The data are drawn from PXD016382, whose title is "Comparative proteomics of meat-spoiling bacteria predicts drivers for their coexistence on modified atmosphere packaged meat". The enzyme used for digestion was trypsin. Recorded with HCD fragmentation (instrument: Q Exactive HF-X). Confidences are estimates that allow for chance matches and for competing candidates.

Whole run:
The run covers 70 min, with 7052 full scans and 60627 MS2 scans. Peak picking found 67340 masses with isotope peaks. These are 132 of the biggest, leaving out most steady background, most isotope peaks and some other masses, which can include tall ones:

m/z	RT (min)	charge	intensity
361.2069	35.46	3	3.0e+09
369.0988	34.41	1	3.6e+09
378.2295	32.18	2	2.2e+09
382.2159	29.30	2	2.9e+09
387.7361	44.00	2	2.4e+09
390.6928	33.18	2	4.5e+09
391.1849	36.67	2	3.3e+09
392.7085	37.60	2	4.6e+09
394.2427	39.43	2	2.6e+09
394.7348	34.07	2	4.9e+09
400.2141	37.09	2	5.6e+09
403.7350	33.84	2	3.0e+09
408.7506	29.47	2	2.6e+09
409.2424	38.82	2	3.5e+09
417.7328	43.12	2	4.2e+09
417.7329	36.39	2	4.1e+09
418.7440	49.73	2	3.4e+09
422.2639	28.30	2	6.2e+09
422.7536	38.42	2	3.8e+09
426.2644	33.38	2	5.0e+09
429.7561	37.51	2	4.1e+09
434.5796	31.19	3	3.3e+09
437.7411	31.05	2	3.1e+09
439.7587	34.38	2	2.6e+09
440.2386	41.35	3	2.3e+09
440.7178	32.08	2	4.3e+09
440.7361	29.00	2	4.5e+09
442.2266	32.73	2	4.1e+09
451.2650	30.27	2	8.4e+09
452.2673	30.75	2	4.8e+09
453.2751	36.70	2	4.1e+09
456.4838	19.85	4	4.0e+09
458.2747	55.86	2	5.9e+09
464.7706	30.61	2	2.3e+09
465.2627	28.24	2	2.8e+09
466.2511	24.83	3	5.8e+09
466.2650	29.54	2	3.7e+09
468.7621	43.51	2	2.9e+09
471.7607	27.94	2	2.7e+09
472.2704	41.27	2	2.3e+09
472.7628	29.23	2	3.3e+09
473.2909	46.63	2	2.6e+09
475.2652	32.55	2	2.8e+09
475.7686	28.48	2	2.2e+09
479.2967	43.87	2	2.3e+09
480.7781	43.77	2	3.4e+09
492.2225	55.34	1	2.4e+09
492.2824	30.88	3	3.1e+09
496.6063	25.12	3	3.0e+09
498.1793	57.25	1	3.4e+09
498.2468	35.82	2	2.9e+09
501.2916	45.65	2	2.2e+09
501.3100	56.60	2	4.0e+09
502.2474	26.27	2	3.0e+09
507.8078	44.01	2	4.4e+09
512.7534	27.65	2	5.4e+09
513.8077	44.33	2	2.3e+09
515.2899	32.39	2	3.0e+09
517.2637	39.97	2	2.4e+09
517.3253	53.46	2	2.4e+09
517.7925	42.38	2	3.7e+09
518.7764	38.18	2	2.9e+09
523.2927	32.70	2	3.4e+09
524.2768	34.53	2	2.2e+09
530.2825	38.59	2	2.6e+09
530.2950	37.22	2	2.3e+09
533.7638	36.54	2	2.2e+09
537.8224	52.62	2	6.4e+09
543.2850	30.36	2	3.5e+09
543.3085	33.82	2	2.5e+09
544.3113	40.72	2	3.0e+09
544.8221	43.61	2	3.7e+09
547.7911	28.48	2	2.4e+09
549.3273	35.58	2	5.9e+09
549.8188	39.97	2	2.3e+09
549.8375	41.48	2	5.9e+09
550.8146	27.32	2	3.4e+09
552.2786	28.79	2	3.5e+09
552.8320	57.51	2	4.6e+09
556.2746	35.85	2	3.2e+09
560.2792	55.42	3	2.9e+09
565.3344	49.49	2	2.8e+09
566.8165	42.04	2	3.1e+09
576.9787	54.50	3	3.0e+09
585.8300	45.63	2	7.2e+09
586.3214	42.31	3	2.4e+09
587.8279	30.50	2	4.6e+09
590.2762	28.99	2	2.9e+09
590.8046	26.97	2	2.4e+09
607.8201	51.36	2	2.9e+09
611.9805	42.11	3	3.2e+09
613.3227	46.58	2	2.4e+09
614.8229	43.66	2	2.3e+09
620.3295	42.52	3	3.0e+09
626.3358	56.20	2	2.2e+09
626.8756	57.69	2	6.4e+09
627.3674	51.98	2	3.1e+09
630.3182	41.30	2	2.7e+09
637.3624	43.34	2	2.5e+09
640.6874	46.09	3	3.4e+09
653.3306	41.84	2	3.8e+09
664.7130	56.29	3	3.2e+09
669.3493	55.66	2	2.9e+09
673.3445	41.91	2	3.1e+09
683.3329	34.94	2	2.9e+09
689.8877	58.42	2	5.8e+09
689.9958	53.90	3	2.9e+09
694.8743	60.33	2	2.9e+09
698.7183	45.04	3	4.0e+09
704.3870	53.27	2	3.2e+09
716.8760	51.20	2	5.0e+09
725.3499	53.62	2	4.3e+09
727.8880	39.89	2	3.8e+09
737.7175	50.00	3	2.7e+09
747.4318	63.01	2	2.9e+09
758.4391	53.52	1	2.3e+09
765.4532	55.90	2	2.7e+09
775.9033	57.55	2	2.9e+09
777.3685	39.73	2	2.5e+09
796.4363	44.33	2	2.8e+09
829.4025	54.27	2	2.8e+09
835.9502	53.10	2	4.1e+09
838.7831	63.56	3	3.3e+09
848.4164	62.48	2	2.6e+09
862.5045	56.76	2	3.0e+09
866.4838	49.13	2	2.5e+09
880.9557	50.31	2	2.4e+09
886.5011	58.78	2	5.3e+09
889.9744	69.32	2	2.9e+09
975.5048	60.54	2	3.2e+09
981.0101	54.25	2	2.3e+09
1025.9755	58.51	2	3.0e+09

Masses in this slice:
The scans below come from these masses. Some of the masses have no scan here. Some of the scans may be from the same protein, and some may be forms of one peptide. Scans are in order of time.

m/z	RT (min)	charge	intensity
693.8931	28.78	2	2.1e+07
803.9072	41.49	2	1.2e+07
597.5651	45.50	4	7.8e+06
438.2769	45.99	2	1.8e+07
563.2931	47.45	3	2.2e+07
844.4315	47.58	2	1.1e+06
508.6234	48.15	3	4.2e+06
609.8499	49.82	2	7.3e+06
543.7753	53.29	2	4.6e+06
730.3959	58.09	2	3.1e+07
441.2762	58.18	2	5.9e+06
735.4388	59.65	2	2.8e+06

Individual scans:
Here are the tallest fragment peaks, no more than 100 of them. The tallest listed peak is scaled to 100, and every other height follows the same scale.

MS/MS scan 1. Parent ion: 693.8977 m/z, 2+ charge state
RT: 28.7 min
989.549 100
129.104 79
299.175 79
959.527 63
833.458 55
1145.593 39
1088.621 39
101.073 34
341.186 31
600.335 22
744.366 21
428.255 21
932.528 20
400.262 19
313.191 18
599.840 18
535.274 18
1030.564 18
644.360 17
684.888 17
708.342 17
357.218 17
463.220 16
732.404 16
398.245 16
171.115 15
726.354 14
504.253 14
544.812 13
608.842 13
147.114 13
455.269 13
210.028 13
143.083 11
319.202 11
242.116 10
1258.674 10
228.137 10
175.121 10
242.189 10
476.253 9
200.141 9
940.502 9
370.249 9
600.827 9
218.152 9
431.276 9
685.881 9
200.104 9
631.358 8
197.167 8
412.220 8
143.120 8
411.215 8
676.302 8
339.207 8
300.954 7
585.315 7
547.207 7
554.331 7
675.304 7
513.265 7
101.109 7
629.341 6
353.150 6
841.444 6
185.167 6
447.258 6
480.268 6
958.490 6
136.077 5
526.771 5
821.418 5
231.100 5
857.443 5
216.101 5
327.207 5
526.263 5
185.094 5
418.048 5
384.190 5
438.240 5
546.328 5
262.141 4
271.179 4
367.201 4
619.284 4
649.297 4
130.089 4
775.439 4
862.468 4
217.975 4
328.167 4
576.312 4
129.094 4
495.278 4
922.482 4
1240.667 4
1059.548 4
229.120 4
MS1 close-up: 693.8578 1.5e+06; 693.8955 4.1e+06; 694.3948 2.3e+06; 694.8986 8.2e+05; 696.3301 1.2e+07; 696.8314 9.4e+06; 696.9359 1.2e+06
What each peak is: 147.11 y1+; 218.15 y2+; 319.20 y3+; 447.26 y4+; 546.33 y5+; 775.44 y8+; 862.47 y9+; 959.53 y10+; 480.27 y10++; 1030.56 y11+; 1145.59 y12+; 1258.67 y13+; 242.19 b2+; 357.22 b3+; 428.26 b4+; 841.44 b9+; 585.32 b12++; 1240.67 b13+; 129.10 y1-H2O+; 130.09 y1-NH3+; 200.14 y2-H2O+; 600.34 y6-NH3+; 339.21 b3-H2O+; 412.22 b9-H2O++; 576.31 b12-H2O++; 101.11 a1+; 400.26 a4+; 684.89 p-H2O++; 242.12 PSG internal; 101.07 imm(Q)
Proposed sequence: KIDAPSGTAVQTAK - 90%
Source protein: 4-hydroxy-tetrahydrodipicolinate reductase (dapB, A0AB35FWX0)
Probable second peptide in the scan: VAQVGVTTAEAGKR (2+, m/z 693.89): 171.12 b2+; 175.12 y1+; 299.18 b3+; 398.25 b4+; 431.28 y4+; 455.27 b5+; 631.36 y6+; 732.40 y7+; 833.46 y8+; 932.53 y9+; 989.55 y10+; 1088.62 y11+

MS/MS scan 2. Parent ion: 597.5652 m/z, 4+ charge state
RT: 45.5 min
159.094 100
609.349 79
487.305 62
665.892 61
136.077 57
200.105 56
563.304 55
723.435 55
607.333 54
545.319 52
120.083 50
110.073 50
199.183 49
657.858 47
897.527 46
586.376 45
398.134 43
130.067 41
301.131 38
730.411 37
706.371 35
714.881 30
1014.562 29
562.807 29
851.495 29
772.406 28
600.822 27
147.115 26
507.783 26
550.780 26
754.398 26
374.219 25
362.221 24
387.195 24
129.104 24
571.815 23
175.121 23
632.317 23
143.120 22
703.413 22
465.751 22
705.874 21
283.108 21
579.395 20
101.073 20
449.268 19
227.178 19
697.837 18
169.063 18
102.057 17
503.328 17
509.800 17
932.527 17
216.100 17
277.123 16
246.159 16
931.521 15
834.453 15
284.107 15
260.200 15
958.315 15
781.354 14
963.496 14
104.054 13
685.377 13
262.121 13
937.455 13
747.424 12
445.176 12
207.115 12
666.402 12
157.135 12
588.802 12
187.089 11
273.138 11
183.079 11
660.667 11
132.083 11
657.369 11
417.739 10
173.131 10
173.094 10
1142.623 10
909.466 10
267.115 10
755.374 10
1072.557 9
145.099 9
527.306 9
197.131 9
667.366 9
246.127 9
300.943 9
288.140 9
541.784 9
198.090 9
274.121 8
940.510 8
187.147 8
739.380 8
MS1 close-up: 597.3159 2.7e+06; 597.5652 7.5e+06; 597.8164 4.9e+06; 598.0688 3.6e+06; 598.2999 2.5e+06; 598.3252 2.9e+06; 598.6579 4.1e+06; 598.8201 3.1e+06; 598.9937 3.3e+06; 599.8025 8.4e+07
What each peak is: 175.12 y1+; 246.16 y2+; 374.22 y3+; 487.31 y4+; 586.38 y5+; 723.44 y6+; 362.22 y6++; 851.50 y7+; 1014.56 y8+; 507.78 y8++; 1142.62 y9+; 571.82 y9++; 607.33 y10++; 657.86 y11++; 714.88 y12++; 227.18 b2+; 527.31 b4+; 685.38 b6+; 772.41 b7+; 417.74 y7-NH3++; 563.30 y9-NH3++; 705.87 y12-H2O++; 706.37 y12-NH3++; 667.37 b6-H2O+; 754.40 b7-H2O+; 199.18 a2+; 145.10 TA-CO internal; 173.09 TA internal; 198.09 NT-H2O internal; 200.11 AQ internal; 216.10 NT internal; 246.13 SW-CO internal; 273.14 YH-CO internal; 274.12 SW internal; 301.13 YH internal; 101.07 imm(Q); 110.07 imm(H); 136.08 imm(Y); 159.09 imm(W)
Proposed sequence: LLYHGTSWNTAQYQHVLQAR picked at isotope +1 - 99%
Source protein: Glycoside hydrolase family 73 protein (KII88_06965, A0AB35G0F4)

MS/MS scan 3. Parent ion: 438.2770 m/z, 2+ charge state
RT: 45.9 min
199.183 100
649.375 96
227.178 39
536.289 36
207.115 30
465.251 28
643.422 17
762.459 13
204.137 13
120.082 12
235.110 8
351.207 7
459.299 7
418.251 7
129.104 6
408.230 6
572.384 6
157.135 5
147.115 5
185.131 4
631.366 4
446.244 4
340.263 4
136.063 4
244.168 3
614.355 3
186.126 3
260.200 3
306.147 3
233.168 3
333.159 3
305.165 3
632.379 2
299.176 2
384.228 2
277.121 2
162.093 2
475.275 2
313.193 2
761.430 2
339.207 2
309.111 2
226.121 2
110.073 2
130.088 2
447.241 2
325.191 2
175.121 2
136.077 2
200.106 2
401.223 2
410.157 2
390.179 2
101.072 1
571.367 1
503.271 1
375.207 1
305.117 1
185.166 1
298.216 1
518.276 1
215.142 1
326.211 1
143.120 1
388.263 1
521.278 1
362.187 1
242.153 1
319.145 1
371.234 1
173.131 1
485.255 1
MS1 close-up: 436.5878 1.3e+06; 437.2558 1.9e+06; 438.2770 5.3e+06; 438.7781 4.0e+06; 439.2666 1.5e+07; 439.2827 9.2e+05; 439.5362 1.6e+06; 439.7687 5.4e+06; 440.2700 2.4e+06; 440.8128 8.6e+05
What each peak is: 147.12 y1+; 204.14 y2+; 351.21 y3+; 408.23 y4+; 465.25 y5+; 536.29 y6+; 649.38 y7+; 325.19 y7++; 762.46 y8+; 227.18 b2+; 340.26 b3+; 129.10 y1-H2O+; 130.09 y1-NH3+; 186.13 y2-H2O+; 199.18 a2+; 157.14 LA-CO internal; 185.13 LA internal; 242.15 LAG internal; 298.22 ILA internal; 299.18 LAGG internal; 319.15 GGFG internal; 333.16 AGGF internal; 120.08 imm(F)
Proposed sequence: IILAGGFGK - 99%
Source protein: 4-hydroxy-tetrahydrodipicolinate reductase (dapB, A0AB35FWX0)
Probable second peptide in the scan: SFAIAQLK (2+, m/z 439.27): 235.11 b2+; 260.20 y2+; 306.15 b3+; 388.26 y3+; 459.30 y4+; 572.38 y5+; 643.42 y6+

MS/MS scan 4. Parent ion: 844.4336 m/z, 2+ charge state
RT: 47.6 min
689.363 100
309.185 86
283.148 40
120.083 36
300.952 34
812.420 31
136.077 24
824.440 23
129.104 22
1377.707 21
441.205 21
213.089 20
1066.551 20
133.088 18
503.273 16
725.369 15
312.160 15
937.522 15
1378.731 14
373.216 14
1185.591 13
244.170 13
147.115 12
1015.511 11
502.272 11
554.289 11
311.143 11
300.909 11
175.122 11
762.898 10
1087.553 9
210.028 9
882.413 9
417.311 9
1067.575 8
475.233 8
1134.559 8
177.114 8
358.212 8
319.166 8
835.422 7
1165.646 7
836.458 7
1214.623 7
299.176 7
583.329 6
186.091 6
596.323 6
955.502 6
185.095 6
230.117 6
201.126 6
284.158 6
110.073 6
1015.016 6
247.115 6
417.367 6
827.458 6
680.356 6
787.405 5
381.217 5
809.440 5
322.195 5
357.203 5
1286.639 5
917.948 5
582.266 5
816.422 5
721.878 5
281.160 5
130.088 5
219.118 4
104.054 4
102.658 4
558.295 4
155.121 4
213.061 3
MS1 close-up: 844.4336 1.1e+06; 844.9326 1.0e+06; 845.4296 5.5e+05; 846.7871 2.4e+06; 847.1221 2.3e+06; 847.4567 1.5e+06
What each peak is: 147.12 y1+; 244.17 y2+; 358.21 y3+; 596.32 y5+; 725.37 y6+; 824.44 y7+; 937.52 y8+; 1165.65 y10+; 583.33 y10++; 1377.71 y12+; 689.36 y12++; 762.90 y13++; 311.14 b2+; 129.10 y1-H2O+; 130.09 y1-NH3+; 680.36 y12-H2O++; 283.15 a2+; 835.42 p-H2O++; 312.16 PDV internal; 441.21 PDVE internal; 554.29 PDVEI internal; 110.07 imm(H); 120.08 imm(F); 136.08 imm(Y)
Proposed sequence: YFPDVEIVETHNPK - 99%
Source protein: 4-hydroxy-tetrahydrodipicolinate reductase (dapB, A0AB35FWX0)

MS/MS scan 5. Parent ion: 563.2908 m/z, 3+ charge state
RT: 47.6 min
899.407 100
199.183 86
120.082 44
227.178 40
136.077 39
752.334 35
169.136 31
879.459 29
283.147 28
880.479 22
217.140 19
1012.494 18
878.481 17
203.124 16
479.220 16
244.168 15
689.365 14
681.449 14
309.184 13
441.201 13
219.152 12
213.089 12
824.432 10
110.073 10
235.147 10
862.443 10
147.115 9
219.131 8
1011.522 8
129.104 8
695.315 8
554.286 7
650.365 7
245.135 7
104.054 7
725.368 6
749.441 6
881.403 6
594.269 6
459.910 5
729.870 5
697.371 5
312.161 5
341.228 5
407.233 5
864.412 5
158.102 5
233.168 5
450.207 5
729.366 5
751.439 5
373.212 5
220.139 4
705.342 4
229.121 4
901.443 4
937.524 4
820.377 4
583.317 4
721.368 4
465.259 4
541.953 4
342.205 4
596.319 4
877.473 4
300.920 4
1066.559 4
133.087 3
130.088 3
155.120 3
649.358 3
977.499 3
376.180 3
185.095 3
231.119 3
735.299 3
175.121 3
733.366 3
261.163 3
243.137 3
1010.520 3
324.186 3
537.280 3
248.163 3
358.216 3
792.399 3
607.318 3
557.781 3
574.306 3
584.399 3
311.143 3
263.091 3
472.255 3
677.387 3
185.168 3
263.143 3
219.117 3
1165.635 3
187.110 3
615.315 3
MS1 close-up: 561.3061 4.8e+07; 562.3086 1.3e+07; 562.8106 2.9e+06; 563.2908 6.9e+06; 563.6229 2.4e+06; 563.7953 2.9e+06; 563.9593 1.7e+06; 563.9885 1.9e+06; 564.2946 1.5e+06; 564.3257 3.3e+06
The same neutral mass as scan 4, in a different charge state and at about the same time. Shared peaks include scan 4's y3+, y5+, y6+, y7+, y8+, y10+, y10++ and y12++.
What each peak is: 147.12 y1+; 244.17 y2+; 358.22 y3+; 596.32 y5+; 725.37 y6+; 824.43 y7+; 937.52 y8+; 1066.56 y9+; 1165.64 y10+; 583.32 y10++; 689.37 y12++; 459.91 y12+++; 311.14 b2+; 864.41 b7+; 129.10 y1-H2O+; 130.09 y1-NH3+; 574.31 y10-H2O++; 283.15 a2+; 312.16 PDV internal; 342.21 VEI internal; 441.20 PDVE internal; 554.29 PDVEI internal; 110.07 imm(H); 120.08 imm(F); 136.08 imm(Y)
Proposed sequence: YFPDVEIVETHNPK - 99%
Source protein: 4-hydroxy-tetrahydrodipicolinate reductase (dapB, A0AB35FWX0)

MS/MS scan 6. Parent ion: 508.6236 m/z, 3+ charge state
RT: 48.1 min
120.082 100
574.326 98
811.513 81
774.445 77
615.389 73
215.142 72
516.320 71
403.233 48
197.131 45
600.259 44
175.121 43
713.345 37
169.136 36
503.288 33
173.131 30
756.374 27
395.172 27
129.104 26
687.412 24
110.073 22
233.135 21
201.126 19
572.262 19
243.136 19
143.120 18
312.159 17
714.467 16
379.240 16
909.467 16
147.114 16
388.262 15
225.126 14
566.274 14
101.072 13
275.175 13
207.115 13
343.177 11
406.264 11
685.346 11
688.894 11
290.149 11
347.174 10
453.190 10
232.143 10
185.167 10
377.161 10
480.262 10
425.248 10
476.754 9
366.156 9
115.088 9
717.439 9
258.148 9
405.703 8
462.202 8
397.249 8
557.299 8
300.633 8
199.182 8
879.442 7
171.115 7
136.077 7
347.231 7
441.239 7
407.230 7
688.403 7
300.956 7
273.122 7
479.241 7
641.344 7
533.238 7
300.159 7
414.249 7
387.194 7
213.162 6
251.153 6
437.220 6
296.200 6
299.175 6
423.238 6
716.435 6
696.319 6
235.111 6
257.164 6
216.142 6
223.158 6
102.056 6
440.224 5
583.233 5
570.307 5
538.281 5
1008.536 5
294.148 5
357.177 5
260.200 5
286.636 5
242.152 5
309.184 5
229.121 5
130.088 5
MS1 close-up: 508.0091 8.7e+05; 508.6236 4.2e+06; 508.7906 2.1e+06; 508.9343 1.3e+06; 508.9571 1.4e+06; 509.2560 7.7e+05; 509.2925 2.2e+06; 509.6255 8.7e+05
What each peak is: 175.12 y1+; 290.15 y2+; 403.23 y3+; 516.32 y4+; 615.39 y5+; 811.51 y7+; 406.26 y7++; 688.89 y12++; 235.11 b2+; 600.26 b5+; 300.63 b5++; 713.35 b6+; 357.18 b6++; 405.70 b7++; 909.47 b8+; 1008.54 b9+; 273.12 y2-NH3+; 583.23 b5-NH3+; 696.32 b6-NH3+; 207.12 a2+; 572.26 a5+; 685.35 a6+; 296.20 PVV internal; 366.16 NNH internal; 453.19 SNNH internal; 479.24 NNHI internal; 110.07 imm(H); 120.08 imm(F)
Proposed sequence: FSNNHIPVVLIDR - 99%
Source protein: LacI family DNA-binding transcriptional regulator (KII88_05945, A0AB35FZA5)
Probable second peptide in the scan: ELSLADLQK (2+, m/z 508.79): 147.11 y1+; 243.14 b2+; 275.18 y2+; 388.26 y3+; 503.29 y4+; 574.33 y5+; 687.41 y6+; 774.45 y7+

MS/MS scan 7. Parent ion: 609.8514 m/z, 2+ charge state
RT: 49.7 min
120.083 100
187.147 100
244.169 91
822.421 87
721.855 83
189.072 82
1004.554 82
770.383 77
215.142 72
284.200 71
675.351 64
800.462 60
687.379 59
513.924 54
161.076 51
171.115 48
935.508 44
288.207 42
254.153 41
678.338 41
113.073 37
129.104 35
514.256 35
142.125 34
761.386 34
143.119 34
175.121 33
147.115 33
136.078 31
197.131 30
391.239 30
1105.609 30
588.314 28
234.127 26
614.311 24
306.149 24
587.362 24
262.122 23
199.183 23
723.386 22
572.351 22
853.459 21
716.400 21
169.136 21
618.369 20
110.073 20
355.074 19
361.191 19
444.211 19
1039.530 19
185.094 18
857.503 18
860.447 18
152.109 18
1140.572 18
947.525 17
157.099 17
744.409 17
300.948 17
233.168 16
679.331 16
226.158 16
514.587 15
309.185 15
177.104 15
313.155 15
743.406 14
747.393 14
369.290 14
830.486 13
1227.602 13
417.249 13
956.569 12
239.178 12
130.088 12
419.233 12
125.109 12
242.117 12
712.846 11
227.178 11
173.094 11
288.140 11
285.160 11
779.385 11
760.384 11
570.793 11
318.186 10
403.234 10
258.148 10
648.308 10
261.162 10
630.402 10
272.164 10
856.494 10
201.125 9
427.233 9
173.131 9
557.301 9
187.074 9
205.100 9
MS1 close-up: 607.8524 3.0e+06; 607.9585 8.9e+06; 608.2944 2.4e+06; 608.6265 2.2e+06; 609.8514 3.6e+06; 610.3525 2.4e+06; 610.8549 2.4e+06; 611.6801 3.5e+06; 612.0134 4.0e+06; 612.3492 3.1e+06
What each peak is: 147.12 y1+; 244.17 y2+; 572.35 y5+; 687.38 y6+; 800.46 y7+; 947.53 y8+; 1004.55 y9+; 1105.61 y10+; 215.14 b2+; 272.16 b3+; 419.23 b4+; 129.10 y1-H2O+; 130.09 y1-NH3+; 226.16 y2-H2O+; 197.13 b2-H2O+; 254.15 b3-H2O+; 187.15 a2+; 391.24 a4+; 306.15 TGF internal; 318.19 GFI internal; 444.21 IDTN internal; 120.08 imm(F)
Proposed sequence: LTGFIDTNIPK - 90%
Source protein: LacI family DNA-binding transcriptional regulator (KII88_05945, A0AB35FZA5)
Probable second peptide in the scan: GMVPSGASTGEHEAVELR (3+, m/z 609.64): 175.12 y1+; 189.07 b2+; 288.14 b3+; 288.21 y2+; 417.25 y3+; 587.36 y5+; 716.40 y6+; 853.46 y7+; 1039.53 y9+; 1140.57 y10+

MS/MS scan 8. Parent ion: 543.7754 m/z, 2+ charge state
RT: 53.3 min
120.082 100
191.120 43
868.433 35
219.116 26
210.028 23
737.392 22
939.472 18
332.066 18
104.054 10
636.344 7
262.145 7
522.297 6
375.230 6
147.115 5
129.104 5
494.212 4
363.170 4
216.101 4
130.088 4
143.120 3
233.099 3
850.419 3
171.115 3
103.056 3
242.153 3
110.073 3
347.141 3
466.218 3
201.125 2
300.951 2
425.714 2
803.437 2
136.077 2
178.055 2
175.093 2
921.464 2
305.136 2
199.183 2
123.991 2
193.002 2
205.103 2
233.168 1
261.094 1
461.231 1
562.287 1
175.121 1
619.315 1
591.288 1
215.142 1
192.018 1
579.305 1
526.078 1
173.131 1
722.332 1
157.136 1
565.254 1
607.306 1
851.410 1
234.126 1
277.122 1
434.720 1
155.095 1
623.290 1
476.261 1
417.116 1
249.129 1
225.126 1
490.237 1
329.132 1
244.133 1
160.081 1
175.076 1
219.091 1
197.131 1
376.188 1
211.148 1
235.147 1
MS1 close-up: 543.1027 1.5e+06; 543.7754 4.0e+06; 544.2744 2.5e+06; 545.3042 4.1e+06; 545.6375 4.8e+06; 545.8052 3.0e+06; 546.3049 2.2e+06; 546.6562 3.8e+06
What each peak is: 147.12 y1+; 262.15 y2+; 375.23 y3+; 522.30 y4+; 636.34 y5+; 737.39 y6+; 868.43 y7+; 434.72 y7++; 939.47 y8+; 219.12 b2+; 565.25 b5+; 129.10 y1-H2O+; 130.09 y1-NH3+; 244.13 y2-H2O+; 619.32 y5-NH3+; 850.42 y7-H2O+; 851.41 y7-NH3+; 425.71 y7-H2O++; 921.46 y8-H2O+; 461.23 y8-H2O++; 191.12 a2+; 205.10 MT-CO internal; 216.10 TN internal; 233.10 MT internal; 329.13 MTN-H2O internal; 347.14 MTN internal; 363.17 TNF internal; 490.24 NFLD internal; 494.21 MTNF internal; 104.05 imm(M); 120.08 imm(F)
Proposed sequence: FAMTNFLDK - 99%
Source protein: LacI family DNA-binding transcriptional regulator (KII88_05945, A0AB35FZA5)

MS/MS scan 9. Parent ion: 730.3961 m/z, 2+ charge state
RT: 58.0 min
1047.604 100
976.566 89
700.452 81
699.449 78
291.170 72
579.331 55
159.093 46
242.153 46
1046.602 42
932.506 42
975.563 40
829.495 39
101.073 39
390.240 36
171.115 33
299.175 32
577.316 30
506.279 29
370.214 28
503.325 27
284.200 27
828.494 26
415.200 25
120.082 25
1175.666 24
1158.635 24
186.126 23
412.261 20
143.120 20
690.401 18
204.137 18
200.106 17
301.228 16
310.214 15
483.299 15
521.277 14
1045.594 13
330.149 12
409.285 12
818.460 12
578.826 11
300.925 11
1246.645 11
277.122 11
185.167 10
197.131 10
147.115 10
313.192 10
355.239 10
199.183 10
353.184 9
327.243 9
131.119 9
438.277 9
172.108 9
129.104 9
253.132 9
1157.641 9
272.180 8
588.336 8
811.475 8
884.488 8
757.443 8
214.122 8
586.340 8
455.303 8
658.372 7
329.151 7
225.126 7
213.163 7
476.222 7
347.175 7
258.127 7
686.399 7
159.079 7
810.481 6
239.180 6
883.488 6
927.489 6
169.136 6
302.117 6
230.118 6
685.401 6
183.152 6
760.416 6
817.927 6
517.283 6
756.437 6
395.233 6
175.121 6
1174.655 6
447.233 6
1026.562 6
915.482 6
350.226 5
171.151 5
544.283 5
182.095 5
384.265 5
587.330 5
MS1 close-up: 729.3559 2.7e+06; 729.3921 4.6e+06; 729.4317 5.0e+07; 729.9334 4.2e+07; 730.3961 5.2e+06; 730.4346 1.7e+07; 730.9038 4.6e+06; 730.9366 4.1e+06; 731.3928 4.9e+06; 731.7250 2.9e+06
What each peak is: 175.12 y1+; 506.28 y4+; 577.32 y5+; 690.40 y6+; 818.46 y7+; 932.51 y8+; 1045.59 y9+; 415.20 b3+; 915.48 y8-NH3+; 101.07 imm(Q); 159.09 imm(W)
Proposed sequence: IDWINQLAPYAR - 90%
Source protein: Glycoside hydrolase family 73 protein (KII88_06965, A0AB35G0F4)
Probable second peptide in the scan: LGIQAFEPVLVSGK (2+, m/z 729.43): 147.12 y1+; 171.12 b2+; 204.14 y2+; 284.20 b3+; 291.17 y3+; 390.24 y4+; 412.26 b4+; 483.30 b5+; 503.33 y5+; 699.45 y7+; 828.49 y8+; 975.56 y9+; 1046.60 y10+; 1174.66 y11+

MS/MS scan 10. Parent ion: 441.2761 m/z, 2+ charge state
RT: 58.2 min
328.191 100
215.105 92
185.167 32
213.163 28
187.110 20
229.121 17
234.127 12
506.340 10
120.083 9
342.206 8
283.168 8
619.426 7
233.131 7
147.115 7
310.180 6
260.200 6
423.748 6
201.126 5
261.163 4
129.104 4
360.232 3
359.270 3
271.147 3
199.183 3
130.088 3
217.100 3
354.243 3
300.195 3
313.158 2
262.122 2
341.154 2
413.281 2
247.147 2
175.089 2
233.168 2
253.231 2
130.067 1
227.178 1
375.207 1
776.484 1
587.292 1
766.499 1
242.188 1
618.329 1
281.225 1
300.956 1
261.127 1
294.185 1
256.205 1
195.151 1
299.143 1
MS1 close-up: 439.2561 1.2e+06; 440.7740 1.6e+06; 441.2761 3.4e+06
What each peak is: 147.12 y1+; 260.20 y2+; 359.27 y3+; 506.34 y4+; 619.43 y5+; 766.50 y6+; 262.12 b2+; 375.21 b3+; 129.10 y1-H2O+; 130.09 y1-NH3+; 242.19 y2-H2O+; 234.13 a2+; 120.08 imm(F)
Proposed sequence: NFLFVLK picked at isotope +1 - 90%
Source protein: LacI family DNA-binding transcriptional regulator (KII88_05945, A0AB35FZA5)

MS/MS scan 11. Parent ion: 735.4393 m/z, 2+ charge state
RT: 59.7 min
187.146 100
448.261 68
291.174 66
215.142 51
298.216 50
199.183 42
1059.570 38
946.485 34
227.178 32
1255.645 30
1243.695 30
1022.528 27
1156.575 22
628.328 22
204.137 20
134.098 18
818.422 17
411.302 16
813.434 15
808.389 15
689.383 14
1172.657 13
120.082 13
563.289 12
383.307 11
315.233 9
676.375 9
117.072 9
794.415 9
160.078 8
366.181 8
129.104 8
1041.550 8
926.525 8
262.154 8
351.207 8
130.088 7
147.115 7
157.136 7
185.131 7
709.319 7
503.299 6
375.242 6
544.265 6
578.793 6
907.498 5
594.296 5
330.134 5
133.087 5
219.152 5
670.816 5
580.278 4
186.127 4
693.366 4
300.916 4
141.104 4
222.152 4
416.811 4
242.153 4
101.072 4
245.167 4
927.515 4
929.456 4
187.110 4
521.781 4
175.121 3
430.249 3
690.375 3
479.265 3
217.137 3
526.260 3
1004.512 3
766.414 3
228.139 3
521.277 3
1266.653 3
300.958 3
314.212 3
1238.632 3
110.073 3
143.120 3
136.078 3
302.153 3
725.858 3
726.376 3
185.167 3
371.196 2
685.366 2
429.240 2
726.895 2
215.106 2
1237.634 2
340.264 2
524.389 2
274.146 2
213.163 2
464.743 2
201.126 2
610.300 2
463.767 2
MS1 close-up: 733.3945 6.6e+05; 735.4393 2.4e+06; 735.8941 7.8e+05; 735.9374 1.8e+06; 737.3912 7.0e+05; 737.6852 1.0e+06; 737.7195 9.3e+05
What each peak is: 175.12 y1+; 262.15 y2+; 375.24 y3+; 503.30 y4+; 689.38 y5+; 818.42 y6+; 946.49 y7+; 1059.57 y8+; 1172.66 y9+; 1243.70 y10+; 227.18 b2+; 298.22 b3+; 411.30 b4+; 524.39 b5+; 929.46 y7-NH3+; 464.74 y7-H2O++; 521.78 y8-NH3++; 199.18 a2+; 383.31 a4+; 371.20 IQE internal; 101.07 imm(Q)
Proposed sequence: LIAIIQEWQLSR - 99%
Source protein: Glycoside hydrolase family 73 protein (KII88_06965, A0AB35G0F4)

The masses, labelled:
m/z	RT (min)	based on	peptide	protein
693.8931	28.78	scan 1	KIDAPSGTAVQTAK	dapB
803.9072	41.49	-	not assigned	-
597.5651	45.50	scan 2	LLYHGTSWNTAQYQHVLQAR picked at isotope +1	Glycoside hydrolase family 73 protein (A0AB35G0F4)
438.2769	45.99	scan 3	IILAGGFGK	dapB
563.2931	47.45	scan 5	YFPDVEIVETHNPK	dapB
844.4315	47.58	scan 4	YFPDVEIVETHNPK	dapB
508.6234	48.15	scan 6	FSNNHIPVVLIDR	LacI family DNA-binding transcriptional regulator (A0AB35FZA5)
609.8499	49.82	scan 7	LTGFIDTNIPK	LacI family DNA-binding transcriptional regulator (A0AB35FZA5)
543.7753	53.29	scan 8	FAMTNFLDK	LacI family DNA-binding transcriptional regulator (A0AB35FZA5)
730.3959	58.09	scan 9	IDWINQLAPYAR	Glycoside hydrolase family 73 protein (A0AB35G0F4)
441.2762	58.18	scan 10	NFLFVLK picked at isotope +1	LacI family DNA-binding transcriptional regulator (A0AB35FZA5)
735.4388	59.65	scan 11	LIAIIQEWQLSR	Glycoside hydrolase family 73 protein (A0AB35G0F4)

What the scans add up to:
- Scans 1, 3, 4 and 5: 3 peptides of 4-hydroxy-tetrahydrodipicolinate reductase (dapB, A0AB35FWX0). These scans cover residues 4-12 and 126-153 of its 241 residues.
- Scans 2, 9 and 11: 3 peptides of Glycoside hydrolase family 73 protein (KII88_06965, A0AB35G0F4). These scans cover residues 57-68, 150-169 and 193-204 of its 210 residues.
- Scans 6, 7, 8 and 10: 4 peptides of LacI family DNA-binding transcriptional regulator (KII88_05945, A0AB35FZA5). These scans cover residues 140-152, 172-180, 238-244 and 267-277 of its 323 residues.